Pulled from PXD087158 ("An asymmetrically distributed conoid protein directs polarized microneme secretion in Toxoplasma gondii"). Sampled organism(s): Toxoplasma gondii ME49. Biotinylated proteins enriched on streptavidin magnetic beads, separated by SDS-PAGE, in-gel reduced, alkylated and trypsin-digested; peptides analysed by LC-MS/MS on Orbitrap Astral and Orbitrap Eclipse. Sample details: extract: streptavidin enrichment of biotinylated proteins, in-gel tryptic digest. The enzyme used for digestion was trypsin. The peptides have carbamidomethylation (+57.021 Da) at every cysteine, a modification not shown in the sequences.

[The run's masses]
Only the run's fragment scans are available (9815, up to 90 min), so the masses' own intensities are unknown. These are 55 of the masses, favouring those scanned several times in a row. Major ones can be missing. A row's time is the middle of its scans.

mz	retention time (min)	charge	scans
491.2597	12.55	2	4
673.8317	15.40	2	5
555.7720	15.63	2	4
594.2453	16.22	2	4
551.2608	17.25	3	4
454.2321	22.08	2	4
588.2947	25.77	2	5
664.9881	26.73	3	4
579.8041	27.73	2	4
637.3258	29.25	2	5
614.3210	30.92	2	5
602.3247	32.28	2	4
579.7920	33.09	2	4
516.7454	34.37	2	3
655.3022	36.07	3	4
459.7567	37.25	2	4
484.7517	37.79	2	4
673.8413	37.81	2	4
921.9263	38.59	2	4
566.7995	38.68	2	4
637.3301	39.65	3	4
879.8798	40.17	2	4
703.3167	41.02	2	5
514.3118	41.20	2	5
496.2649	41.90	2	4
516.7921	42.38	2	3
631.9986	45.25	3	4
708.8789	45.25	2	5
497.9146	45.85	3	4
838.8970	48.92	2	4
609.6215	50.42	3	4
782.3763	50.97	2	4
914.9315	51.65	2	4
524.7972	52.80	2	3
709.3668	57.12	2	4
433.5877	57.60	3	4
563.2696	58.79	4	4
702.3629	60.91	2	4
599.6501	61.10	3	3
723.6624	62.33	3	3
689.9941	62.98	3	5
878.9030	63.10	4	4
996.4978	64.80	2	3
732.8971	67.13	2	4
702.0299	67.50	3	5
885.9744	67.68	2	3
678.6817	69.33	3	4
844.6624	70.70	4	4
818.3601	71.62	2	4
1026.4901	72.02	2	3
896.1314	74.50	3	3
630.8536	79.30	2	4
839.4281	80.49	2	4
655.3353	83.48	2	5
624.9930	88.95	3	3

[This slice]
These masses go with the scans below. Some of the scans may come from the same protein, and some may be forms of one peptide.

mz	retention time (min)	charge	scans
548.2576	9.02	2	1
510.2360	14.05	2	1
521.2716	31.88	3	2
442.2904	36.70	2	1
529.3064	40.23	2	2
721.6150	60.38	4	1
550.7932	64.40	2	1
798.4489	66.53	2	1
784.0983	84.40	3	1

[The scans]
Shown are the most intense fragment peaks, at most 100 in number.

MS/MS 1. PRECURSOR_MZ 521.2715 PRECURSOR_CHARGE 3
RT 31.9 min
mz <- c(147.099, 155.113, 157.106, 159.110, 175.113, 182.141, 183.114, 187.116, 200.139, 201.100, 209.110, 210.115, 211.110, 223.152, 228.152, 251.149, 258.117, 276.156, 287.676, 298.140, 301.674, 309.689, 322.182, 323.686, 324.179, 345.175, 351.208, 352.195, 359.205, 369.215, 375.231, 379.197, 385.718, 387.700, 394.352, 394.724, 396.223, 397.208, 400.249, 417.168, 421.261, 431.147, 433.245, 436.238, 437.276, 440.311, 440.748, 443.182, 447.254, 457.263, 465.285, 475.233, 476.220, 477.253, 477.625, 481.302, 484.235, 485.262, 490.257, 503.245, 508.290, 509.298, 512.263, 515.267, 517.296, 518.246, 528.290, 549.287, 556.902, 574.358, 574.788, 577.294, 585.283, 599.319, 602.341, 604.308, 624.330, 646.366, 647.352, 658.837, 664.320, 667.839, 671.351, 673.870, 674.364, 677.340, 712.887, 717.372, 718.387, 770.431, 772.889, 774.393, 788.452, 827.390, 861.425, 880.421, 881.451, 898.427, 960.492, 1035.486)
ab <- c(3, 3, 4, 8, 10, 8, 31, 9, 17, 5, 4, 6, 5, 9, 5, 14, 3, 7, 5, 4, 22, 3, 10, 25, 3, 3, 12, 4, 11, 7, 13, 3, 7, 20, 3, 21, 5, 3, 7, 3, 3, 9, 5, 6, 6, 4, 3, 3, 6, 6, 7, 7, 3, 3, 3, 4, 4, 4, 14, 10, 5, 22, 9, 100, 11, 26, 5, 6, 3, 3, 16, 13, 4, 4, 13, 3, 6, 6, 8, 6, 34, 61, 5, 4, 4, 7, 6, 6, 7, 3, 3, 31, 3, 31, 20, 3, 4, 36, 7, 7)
Peptide: QVSVLHAYSSDVTR
Match confidence: almost certain, 99%
Next best: n/a
From: CW-type domain-containing protein (TGRH88_028380, A0A7J6K9J7)
Labelled peaks:
515.267  parent-H2O 3+
667.839  y_12 2+
898.427  y_8
664.320  y_6
827.390  y_7
518.246  y_9 2+
323.686  b_6-H2O 2+
200.139  a_2
574.788  y_10 2+
490.257  y_4
251.149  internal LH
375.231  y_3
577.294  y_5
359.205  b_7-H2O 2+
647.352  b_6-NH3
1035.486  y_9
718.387  b_7-NH3
646.366  b_6-H2O
717.372  y_13 2+
658.837  y_12-H2O 2+
211.110  b_2-NH3
396.223  b_4-H2O
585.283  b_11-H2O 2+
881.451  b_8-NH3
298.140  b_3-NH3
324.179  b_6-NH3 2+
397.208  b_4-NH3
880.421  y_8-H2O

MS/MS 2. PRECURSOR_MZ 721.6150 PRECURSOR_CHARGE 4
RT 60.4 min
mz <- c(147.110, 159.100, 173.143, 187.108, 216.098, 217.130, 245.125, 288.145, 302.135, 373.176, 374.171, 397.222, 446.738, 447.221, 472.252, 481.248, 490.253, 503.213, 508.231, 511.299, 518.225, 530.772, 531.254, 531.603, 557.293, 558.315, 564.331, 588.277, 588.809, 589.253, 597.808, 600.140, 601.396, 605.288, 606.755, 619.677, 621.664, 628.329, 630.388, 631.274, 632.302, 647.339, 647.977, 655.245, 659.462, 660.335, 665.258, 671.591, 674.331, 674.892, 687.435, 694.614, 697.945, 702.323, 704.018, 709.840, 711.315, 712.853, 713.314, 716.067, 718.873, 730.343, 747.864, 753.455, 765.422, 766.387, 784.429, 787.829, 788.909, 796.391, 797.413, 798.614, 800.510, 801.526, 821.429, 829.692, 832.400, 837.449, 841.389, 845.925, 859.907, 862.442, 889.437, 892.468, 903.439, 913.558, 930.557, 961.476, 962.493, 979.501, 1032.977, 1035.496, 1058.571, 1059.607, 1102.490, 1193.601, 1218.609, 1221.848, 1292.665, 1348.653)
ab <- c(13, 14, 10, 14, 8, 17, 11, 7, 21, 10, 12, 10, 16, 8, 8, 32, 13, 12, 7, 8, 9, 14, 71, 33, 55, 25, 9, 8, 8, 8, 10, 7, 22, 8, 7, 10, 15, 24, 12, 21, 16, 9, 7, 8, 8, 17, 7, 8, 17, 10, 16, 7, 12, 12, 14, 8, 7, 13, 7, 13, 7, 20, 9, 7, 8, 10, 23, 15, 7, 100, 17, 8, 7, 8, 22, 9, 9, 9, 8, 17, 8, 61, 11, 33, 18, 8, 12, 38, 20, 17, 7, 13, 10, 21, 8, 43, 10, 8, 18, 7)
Peptide: GLRPSYFASVDVPFEEQVPHAPPSEK
Match confidence: almost certain, 99%
Next best: n/a
From: CW-type domain-containing protein (TGRH88_028380, A0A7J6K9J7)
Labelled peaks:
796.391  y_14 2+
862.442  y_8
557.293  y_5
1193.601  b_11
892.468  b_8
481.248  b_9-H2O 2+
628.329  y_6
821.429  b_7
631.274  internal PFEEQ
302.135  internal SVD
730.343  internal PFEEQV
903.439  y_16 2+
1292.665  b_12
674.331  y_12 2+
845.925  y_15 2+
979.501  b_9
446.738  b_8 2+
187.108  internal SV
147.110  y_1
490.253  b_9 2+
374.171  internal PFE
503.213  internal PFEE
1218.609  y_11
747.864  y_13 2+
511.299  b_5
472.252  y_9-H2O 2+
1348.653  y_24-NH3 2+

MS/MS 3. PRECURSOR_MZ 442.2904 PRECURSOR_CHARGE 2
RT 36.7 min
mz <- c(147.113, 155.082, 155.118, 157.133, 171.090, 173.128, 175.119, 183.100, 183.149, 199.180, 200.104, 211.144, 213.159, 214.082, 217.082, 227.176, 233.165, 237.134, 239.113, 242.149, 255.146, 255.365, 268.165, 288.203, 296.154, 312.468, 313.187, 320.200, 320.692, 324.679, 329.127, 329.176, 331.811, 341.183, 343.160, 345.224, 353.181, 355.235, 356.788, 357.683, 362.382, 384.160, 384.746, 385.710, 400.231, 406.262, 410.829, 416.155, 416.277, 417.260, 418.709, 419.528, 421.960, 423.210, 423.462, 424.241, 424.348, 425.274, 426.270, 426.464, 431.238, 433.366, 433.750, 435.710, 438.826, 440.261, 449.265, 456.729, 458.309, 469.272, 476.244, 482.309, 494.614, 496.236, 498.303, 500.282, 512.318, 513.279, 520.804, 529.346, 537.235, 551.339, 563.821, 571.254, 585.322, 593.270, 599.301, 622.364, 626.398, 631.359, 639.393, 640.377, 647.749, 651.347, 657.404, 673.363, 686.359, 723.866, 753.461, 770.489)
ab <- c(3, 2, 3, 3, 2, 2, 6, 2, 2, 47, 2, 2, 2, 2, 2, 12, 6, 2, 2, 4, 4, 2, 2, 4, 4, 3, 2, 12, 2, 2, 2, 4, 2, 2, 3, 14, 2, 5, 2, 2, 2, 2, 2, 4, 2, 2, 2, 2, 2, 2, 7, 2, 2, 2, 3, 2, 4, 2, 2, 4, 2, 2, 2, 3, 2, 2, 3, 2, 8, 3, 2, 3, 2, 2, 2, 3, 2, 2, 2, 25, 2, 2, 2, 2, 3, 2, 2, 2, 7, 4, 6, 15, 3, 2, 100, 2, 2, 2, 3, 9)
Peptide: IIQAIGLR
Match confidence: almost certain, 99%
Next best: n/a
From: CW-type domain-containing protein (TGRH88_028380, A0A7J6K9J7)
Labelled peaks:
657.404  y_6
199.180  a_2
529.346  y_5
640.377  y_6-NH3
345.224  y_3
227.176  b_2
770.489  y_7
458.309  y_4
175.119  y_1
355.235  b_3
242.149  internal IQ
288.203  y_2
753.461  y_7-NH3
320.692  y_6-NH3 2+
313.187  internal IQA
426.270  b_4
512.318  y_5-NH3
200.104  internal QA

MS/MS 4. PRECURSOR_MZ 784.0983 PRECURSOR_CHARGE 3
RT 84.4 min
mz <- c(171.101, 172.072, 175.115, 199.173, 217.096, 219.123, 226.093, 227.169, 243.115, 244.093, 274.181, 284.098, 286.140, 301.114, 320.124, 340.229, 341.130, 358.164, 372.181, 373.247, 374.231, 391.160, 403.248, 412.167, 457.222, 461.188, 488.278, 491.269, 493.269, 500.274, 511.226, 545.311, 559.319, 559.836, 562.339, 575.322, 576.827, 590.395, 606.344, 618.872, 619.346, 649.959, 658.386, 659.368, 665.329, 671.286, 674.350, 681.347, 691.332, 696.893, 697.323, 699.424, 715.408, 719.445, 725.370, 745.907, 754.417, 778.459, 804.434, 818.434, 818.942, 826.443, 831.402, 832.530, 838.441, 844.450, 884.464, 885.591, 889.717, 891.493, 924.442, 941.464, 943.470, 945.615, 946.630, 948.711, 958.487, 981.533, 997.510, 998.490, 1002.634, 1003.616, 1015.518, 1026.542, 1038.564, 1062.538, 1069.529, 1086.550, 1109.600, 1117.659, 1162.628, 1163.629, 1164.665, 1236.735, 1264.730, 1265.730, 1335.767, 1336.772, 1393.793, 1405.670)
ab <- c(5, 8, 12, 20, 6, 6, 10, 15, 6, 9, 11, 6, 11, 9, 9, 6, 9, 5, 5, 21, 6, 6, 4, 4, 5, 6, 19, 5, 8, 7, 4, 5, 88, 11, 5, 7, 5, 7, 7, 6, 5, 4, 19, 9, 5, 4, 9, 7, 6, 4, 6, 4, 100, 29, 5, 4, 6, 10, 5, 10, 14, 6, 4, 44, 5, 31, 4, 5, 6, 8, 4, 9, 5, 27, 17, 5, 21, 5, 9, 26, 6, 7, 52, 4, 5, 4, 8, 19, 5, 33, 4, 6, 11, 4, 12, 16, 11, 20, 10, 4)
Peptide: LLIIHEIIGDFAGNEGVADVVR
Match confidence: almost certain, 99%
Next best: n/a
From: CW-type domain-containing protein (TGRH88_028380, A0A7J6K9J7)
Labelled peaks:
715.408  y_7
559.319  y_5
1015.518  y_10
832.530  b_7
1117.659  b_10
844.450  y_8
719.445  b_6
945.615  b_8
998.490  y_10-NH3
958.487  y_9
1086.550  y_11
658.386  y_6
488.278  y_4
1265.730  b_11 M+1
818.942  b_15 2+ M+1
1264.730  b_11
286.140  internal IGD
1335.767  b_12
818.434  b_15 2+
244.093  internal NE
320.124  internal GDF
997.510  y_10-H2O
941.464  y_9-NH3
301.114  internal GNE
172.072  internal GN
1069.529  y_11-NH3
590.395  b_5
391.160  internal GDFA
1002.634  b_9
826.443  y_8-H2O
838.441  b_16-NH3 2+
696.893  b_13 2+
1405.670  y_14
1236.735  a_11

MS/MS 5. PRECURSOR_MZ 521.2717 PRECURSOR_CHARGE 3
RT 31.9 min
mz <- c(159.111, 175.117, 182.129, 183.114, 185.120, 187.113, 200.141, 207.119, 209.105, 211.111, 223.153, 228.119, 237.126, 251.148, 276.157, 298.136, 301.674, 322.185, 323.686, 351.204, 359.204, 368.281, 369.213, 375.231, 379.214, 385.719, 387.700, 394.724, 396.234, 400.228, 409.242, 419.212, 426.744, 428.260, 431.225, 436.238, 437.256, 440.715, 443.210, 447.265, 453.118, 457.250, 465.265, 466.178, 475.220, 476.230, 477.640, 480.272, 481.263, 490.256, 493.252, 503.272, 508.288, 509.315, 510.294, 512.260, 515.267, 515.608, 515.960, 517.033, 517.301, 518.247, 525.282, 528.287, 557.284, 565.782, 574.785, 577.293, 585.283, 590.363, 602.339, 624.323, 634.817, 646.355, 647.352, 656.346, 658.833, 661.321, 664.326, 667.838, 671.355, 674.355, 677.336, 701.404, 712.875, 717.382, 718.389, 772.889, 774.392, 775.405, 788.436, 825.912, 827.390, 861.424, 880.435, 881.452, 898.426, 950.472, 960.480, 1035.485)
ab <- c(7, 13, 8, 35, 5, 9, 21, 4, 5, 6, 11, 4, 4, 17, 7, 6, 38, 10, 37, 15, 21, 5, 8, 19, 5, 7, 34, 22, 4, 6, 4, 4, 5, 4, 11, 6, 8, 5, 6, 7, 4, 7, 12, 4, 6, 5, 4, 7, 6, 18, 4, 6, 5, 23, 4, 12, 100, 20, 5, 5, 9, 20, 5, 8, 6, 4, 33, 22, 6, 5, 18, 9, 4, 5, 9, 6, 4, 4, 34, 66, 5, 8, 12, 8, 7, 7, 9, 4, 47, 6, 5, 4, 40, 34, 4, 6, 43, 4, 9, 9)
Same precursor as scan 1 and at about the same time. Shared peaks include that scan's y_5, y_6, y_7, y_8, y_9, y_9 2+, y_10 2+ and y_12 2+.
Peptide: QVSVLHAYSSDVTR
Match confidence: almost certain, 99%
Next best: n/a
From: CW-type domain-containing protein (TGRH88_028380, A0A7J6K9J7)
Labelled peaks:
515.267  parent-H2O 3+
667.838  y_12 2+
898.426  y_8
827.390  y_7
323.686  b_6-H2O 2+
664.326  y_6
574.785  y_10 2+
577.293  y_5
359.204  b_7-H2O 2+
200.141  a_2
518.247  y_9 2+
375.231  y_3
251.148  internal LH
175.117  y_1
322.185  internal LHA
647.352  b_6-NH3
718.389  b_7-NH3
1035.485  y_9
624.323  y_11 2+
585.283  b_11-H2O 2+
881.452  b_8-NH3
298.136  b_3-NH3
440.715  y_8-H2O 2+
209.105  internal HA
510.294  b_5-NH3
634.817  b_12-H2O 2+
565.782  y_10-H2O 2+
658.833  y_12-H2O 2+

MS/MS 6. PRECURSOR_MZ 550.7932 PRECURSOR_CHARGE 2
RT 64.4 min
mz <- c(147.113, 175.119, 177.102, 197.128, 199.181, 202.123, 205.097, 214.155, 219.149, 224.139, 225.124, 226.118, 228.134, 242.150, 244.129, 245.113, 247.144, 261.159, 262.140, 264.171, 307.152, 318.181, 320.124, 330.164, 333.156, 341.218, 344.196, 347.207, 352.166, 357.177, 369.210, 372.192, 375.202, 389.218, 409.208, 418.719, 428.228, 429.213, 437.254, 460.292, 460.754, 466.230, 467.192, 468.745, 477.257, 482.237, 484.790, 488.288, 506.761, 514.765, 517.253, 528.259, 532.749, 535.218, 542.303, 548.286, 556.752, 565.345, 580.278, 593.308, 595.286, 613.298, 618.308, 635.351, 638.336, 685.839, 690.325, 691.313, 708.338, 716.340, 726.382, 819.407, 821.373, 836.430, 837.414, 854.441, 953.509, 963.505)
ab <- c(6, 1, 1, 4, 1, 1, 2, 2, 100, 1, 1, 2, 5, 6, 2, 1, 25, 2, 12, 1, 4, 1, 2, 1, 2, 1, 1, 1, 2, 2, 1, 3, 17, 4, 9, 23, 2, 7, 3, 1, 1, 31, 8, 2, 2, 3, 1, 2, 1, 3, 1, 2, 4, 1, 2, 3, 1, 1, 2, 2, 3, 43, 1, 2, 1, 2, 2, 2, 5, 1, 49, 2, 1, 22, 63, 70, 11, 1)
Peptide: FVQLFGFDK
Match confidence: almost certain, 99%
Next best: n/a
From: CW-type domain-containing protein (TGRH88_028380, A0A7J6K9J7)
Labelled peaks:
219.149  a_2
854.441  y_7
837.414  y_7-NH3
726.382  y_6
613.298  y_5
466.230  y_4
247.144  b_2
418.719  y_7-H2O 2+
836.430  y_7-H2O
375.202  b_3
262.140  y_2
953.509  y_8
409.208  y_3
467.192  internal FGFD
147.113  y_1
242.150  internal QL
228.134  internal VQ
307.152  y_5 2+
389.218  internal QLF
595.286  y_5-H2O
488.288  b_4
320.124  internal GFD
635.351  b_5
477.257  y_8 2+
244.129  y_2-H2O
261.159  internal LF
468.745  y_8-NH3 2+
352.166  internal FGF
214.155  internal QL-CO
205.097  internal FG
245.113  y_2-NH3
341.218  internal VQL
318.181  internal LFG
460.292  a_4
177.102  internal FG-CO
347.207  a_3

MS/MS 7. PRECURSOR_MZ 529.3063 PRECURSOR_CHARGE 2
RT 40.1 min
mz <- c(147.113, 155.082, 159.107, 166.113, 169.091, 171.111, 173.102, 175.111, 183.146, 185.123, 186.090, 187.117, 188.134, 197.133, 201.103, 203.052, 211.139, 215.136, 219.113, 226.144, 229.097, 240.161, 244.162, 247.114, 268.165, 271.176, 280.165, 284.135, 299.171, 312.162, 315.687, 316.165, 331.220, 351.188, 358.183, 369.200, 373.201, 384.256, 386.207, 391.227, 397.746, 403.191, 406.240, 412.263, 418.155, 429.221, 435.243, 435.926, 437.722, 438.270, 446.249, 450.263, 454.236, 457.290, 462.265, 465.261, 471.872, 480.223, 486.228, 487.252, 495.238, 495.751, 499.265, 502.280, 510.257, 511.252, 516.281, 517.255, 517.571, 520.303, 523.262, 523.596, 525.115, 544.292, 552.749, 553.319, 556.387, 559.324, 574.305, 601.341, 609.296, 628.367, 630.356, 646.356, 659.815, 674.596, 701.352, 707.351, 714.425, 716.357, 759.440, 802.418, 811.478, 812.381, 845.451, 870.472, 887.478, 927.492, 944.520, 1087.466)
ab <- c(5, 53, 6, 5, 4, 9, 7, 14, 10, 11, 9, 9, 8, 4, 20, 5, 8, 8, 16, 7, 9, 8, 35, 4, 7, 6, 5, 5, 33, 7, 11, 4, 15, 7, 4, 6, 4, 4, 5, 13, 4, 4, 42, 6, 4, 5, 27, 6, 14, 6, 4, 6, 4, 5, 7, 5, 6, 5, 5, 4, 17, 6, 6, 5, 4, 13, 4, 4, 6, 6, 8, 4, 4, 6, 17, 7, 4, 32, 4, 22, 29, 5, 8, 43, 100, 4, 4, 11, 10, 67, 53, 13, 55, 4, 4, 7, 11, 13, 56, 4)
Peptide: IGQLSPAFPK
Match confidence: almost certain, 99%
Next best: n/a
From: CW-type domain-containing protein (TGRH88_028380, A0A7J6K9J7)
Labelled peaks:
944.520  y_9
759.440  y_7
646.356  y_6
244.162  y_2
299.171  b_3
559.324  y_5
435.243  y_8-H2O 2+
927.492  y_9-NH3
171.111  b_2
870.472  y_8-NH3
462.265  y_4
520.303  parent-H2O 2+
271.176  a_3
280.165  y_5 2+
147.113  y_1
316.165  internal PAF

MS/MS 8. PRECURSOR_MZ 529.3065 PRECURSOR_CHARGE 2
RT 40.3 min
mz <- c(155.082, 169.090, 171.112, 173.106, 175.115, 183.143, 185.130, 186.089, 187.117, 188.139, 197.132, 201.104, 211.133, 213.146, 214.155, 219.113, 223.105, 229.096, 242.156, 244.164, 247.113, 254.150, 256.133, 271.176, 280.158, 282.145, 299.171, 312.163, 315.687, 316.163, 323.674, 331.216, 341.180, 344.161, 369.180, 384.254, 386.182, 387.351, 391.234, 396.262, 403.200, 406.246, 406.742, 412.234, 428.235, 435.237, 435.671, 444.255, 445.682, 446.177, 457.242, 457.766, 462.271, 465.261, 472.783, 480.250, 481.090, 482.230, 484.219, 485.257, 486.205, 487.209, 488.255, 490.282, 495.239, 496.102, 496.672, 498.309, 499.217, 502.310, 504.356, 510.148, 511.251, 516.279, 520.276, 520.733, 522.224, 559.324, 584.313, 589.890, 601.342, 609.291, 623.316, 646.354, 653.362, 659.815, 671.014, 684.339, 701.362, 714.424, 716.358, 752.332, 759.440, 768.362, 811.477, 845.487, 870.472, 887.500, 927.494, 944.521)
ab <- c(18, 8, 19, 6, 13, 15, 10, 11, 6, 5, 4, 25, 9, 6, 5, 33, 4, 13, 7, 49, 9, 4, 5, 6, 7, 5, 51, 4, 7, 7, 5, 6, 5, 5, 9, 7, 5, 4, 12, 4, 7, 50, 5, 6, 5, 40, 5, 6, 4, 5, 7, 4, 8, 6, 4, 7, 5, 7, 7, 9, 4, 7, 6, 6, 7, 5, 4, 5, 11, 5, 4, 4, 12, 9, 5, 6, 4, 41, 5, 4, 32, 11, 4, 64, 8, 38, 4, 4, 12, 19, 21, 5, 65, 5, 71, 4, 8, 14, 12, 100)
Same precursor as scan 7 and at about the same time. The peaks in common include that scan's b_2, b_3, y_2, y_4, y_5, y_6, y_7 and y_9.
Peptide: IGQLSPAFPK
Match confidence: almost certain, 99%
Next best: n/a
From: CW-type domain-containing protein (TGRH88_028380, A0A7J6K9J7)
Labelled peaks:
944.521  y_9
759.440  y_7
646.354  y_6
299.171  b_3
244.164  y_2
559.324  y_5
171.112  b_2
887.500  y_8
391.234  y_3
927.494  y_9-NH3
462.271  y_4
870.472  y_8-NH3
403.200  internal SPAF
316.163  internal PAF
444.255  y_8 2+
271.176  a_3
282.145  b_3-NH3

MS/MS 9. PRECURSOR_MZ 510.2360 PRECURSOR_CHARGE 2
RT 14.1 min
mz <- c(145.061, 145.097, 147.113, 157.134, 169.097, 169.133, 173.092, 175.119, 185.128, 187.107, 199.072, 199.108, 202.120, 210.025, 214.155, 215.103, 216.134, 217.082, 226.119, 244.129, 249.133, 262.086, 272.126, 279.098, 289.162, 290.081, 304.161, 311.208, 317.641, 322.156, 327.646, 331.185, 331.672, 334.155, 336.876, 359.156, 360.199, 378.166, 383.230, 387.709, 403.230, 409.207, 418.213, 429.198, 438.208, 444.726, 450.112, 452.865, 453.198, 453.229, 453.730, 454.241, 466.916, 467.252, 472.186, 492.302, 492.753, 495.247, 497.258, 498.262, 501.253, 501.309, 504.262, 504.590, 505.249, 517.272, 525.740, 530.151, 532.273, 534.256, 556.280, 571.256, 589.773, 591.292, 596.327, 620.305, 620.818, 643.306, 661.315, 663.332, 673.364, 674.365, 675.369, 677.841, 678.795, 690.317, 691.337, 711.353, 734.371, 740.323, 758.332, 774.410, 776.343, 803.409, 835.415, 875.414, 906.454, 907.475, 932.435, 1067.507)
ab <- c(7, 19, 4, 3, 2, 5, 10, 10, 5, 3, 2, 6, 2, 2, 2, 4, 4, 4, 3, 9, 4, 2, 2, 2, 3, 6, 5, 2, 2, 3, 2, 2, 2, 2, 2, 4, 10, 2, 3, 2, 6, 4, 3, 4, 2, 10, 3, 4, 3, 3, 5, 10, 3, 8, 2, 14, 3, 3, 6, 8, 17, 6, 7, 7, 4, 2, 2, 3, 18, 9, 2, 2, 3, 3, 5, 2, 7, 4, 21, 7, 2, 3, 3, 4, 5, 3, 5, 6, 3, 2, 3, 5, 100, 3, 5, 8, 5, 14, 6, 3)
Peptide: SGVDEEVER
Match confidence: almost certain, 99%
Next best: n/a
From: CW-type domain-containing protein (TGRH88_028380, A0A7J6K9J7)
Labelled peaks:
776.343  y_6
661.315  y_5
532.273  y_4
175.119  y_1
244.129  b_3
875.414  y_7
145.061  b_2
932.435  y_8
403.230  y_3
304.161  y_2
359.156  b_4
643.306  y_5-H2O
216.134  a_3
758.332  y_6-H2O
322.156  y_5-H2O 2+
226.119  b_3-H2O
438.208  y_7 2+
272.126  internal GVD

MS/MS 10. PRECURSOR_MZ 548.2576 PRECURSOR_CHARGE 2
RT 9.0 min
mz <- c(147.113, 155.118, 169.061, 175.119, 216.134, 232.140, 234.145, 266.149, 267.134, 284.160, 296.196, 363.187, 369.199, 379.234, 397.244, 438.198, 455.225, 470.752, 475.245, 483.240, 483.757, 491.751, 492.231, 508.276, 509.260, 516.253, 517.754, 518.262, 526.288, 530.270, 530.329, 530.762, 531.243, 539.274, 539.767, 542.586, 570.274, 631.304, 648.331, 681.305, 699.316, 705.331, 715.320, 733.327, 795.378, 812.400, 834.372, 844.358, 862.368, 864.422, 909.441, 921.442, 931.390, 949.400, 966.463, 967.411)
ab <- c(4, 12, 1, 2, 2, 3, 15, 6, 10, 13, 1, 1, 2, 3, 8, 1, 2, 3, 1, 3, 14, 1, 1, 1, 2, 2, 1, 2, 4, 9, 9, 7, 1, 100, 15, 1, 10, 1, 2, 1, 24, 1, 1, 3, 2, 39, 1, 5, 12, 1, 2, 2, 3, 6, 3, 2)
Peptide: EGNFREESK
Match confidence: almost certain, 99%
Next best: n/a
From: CW-type domain-containing protein (TGRH88_028380, A0A7J6K9J7)
Labelled peaks:
234.145  y_2
862.368  b_7
949.400  b_8
844.358  b_7-H2O
147.113  y_1
931.390  b_8-H2O
733.327  b_6
966.463  y_8
216.134  y_2-H2O
909.441  y_7
648.331  y_5
455.225  y_7 2+
715.320  b_6-H2O
169.061  b_2-H2O
834.372  a_7
631.304  y_5-NH3
705.331  a_6
363.187  y_3
492.231  y_4

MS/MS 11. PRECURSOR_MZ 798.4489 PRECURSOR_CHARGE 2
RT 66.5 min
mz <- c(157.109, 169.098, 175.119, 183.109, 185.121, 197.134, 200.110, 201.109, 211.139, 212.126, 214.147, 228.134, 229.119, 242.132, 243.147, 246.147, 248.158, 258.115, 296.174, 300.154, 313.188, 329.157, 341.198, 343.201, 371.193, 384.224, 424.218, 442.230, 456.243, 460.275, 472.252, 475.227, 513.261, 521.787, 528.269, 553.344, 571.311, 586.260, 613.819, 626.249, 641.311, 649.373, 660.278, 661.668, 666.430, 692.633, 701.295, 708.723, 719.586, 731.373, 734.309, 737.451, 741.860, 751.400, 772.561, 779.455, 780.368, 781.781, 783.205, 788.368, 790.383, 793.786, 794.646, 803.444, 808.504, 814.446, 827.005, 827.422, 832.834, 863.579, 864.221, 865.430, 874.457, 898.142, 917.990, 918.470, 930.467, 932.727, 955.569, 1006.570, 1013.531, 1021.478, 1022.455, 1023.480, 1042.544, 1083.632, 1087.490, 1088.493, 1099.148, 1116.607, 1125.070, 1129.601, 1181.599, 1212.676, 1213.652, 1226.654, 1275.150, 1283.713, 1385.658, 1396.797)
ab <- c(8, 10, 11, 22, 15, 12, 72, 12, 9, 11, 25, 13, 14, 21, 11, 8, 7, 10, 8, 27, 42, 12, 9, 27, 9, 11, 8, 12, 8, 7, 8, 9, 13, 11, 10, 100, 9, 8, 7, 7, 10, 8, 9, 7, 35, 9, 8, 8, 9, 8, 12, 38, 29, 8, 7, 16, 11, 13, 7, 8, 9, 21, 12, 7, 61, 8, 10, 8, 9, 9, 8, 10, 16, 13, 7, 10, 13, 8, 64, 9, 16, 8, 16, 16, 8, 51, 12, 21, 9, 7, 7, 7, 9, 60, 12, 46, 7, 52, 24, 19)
Peptide: AQLAEQFAALPLPAR
Match confidence: almost certain, 99%
Next best: n/a
From: CW-type domain-containing protein (TGRH88_028380, A0A7J6K9J7)
Labelled peaks:
553.344  y_5
955.569  y_9
808.504  y_8
1212.676  y_11
1283.713  y_12
1083.632  y_10
313.188  b_3
666.430  y_6
1396.797  y_13
930.467  b_9
442.230  internal QLAE
175.119  y_1
384.224  b_4
157.109  y_1-H2O

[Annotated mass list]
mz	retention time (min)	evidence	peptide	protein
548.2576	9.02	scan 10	EGNFREESK	CW-type domain-containing protein (A0A7J6K9J7)
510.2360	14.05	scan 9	SGVDEEVER	CW-type domain-containing protein (A0A7J6K9J7)
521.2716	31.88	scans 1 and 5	QVSVLHAYSSDVTR	CW-type domain-containing protein (A0A7J6K9J7)
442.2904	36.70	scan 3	IIQAIGLR	CW-type domain-containing protein (A0A7J6K9J7)
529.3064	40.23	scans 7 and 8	IGQLSPAFPK	CW-type domain-containing protein (A0A7J6K9J7)
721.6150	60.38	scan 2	GLRPSYFASVDVPFEEQVPHAPPSEK	CW-type domain-containing protein (A0A7J6K9J7)
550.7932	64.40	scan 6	FVQLFGFDK	CW-type domain-containing protein (A0A7J6K9J7)
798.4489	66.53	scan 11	AQLAEQFAALPLPAR	CW-type domain-containing protein (A0A7J6K9J7)
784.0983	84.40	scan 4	LLIIHEIIGDFAGNEGVADVVR	CW-type domain-containing protein (A0A7J6K9J7)

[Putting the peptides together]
- Scans 1, 2, 3, 4, 5, 6, 7, 8, 9, 10 and 11: 9 peptides of CW-type domain-containing protein (TGRH88_028380, A0A7J6K9J7). These scans cover residues 1046-1083, 1102-1110, 1241-1262, 1314-1321, 1716-1725, 1773-1781 and 2212-2237 of its 2257 residues.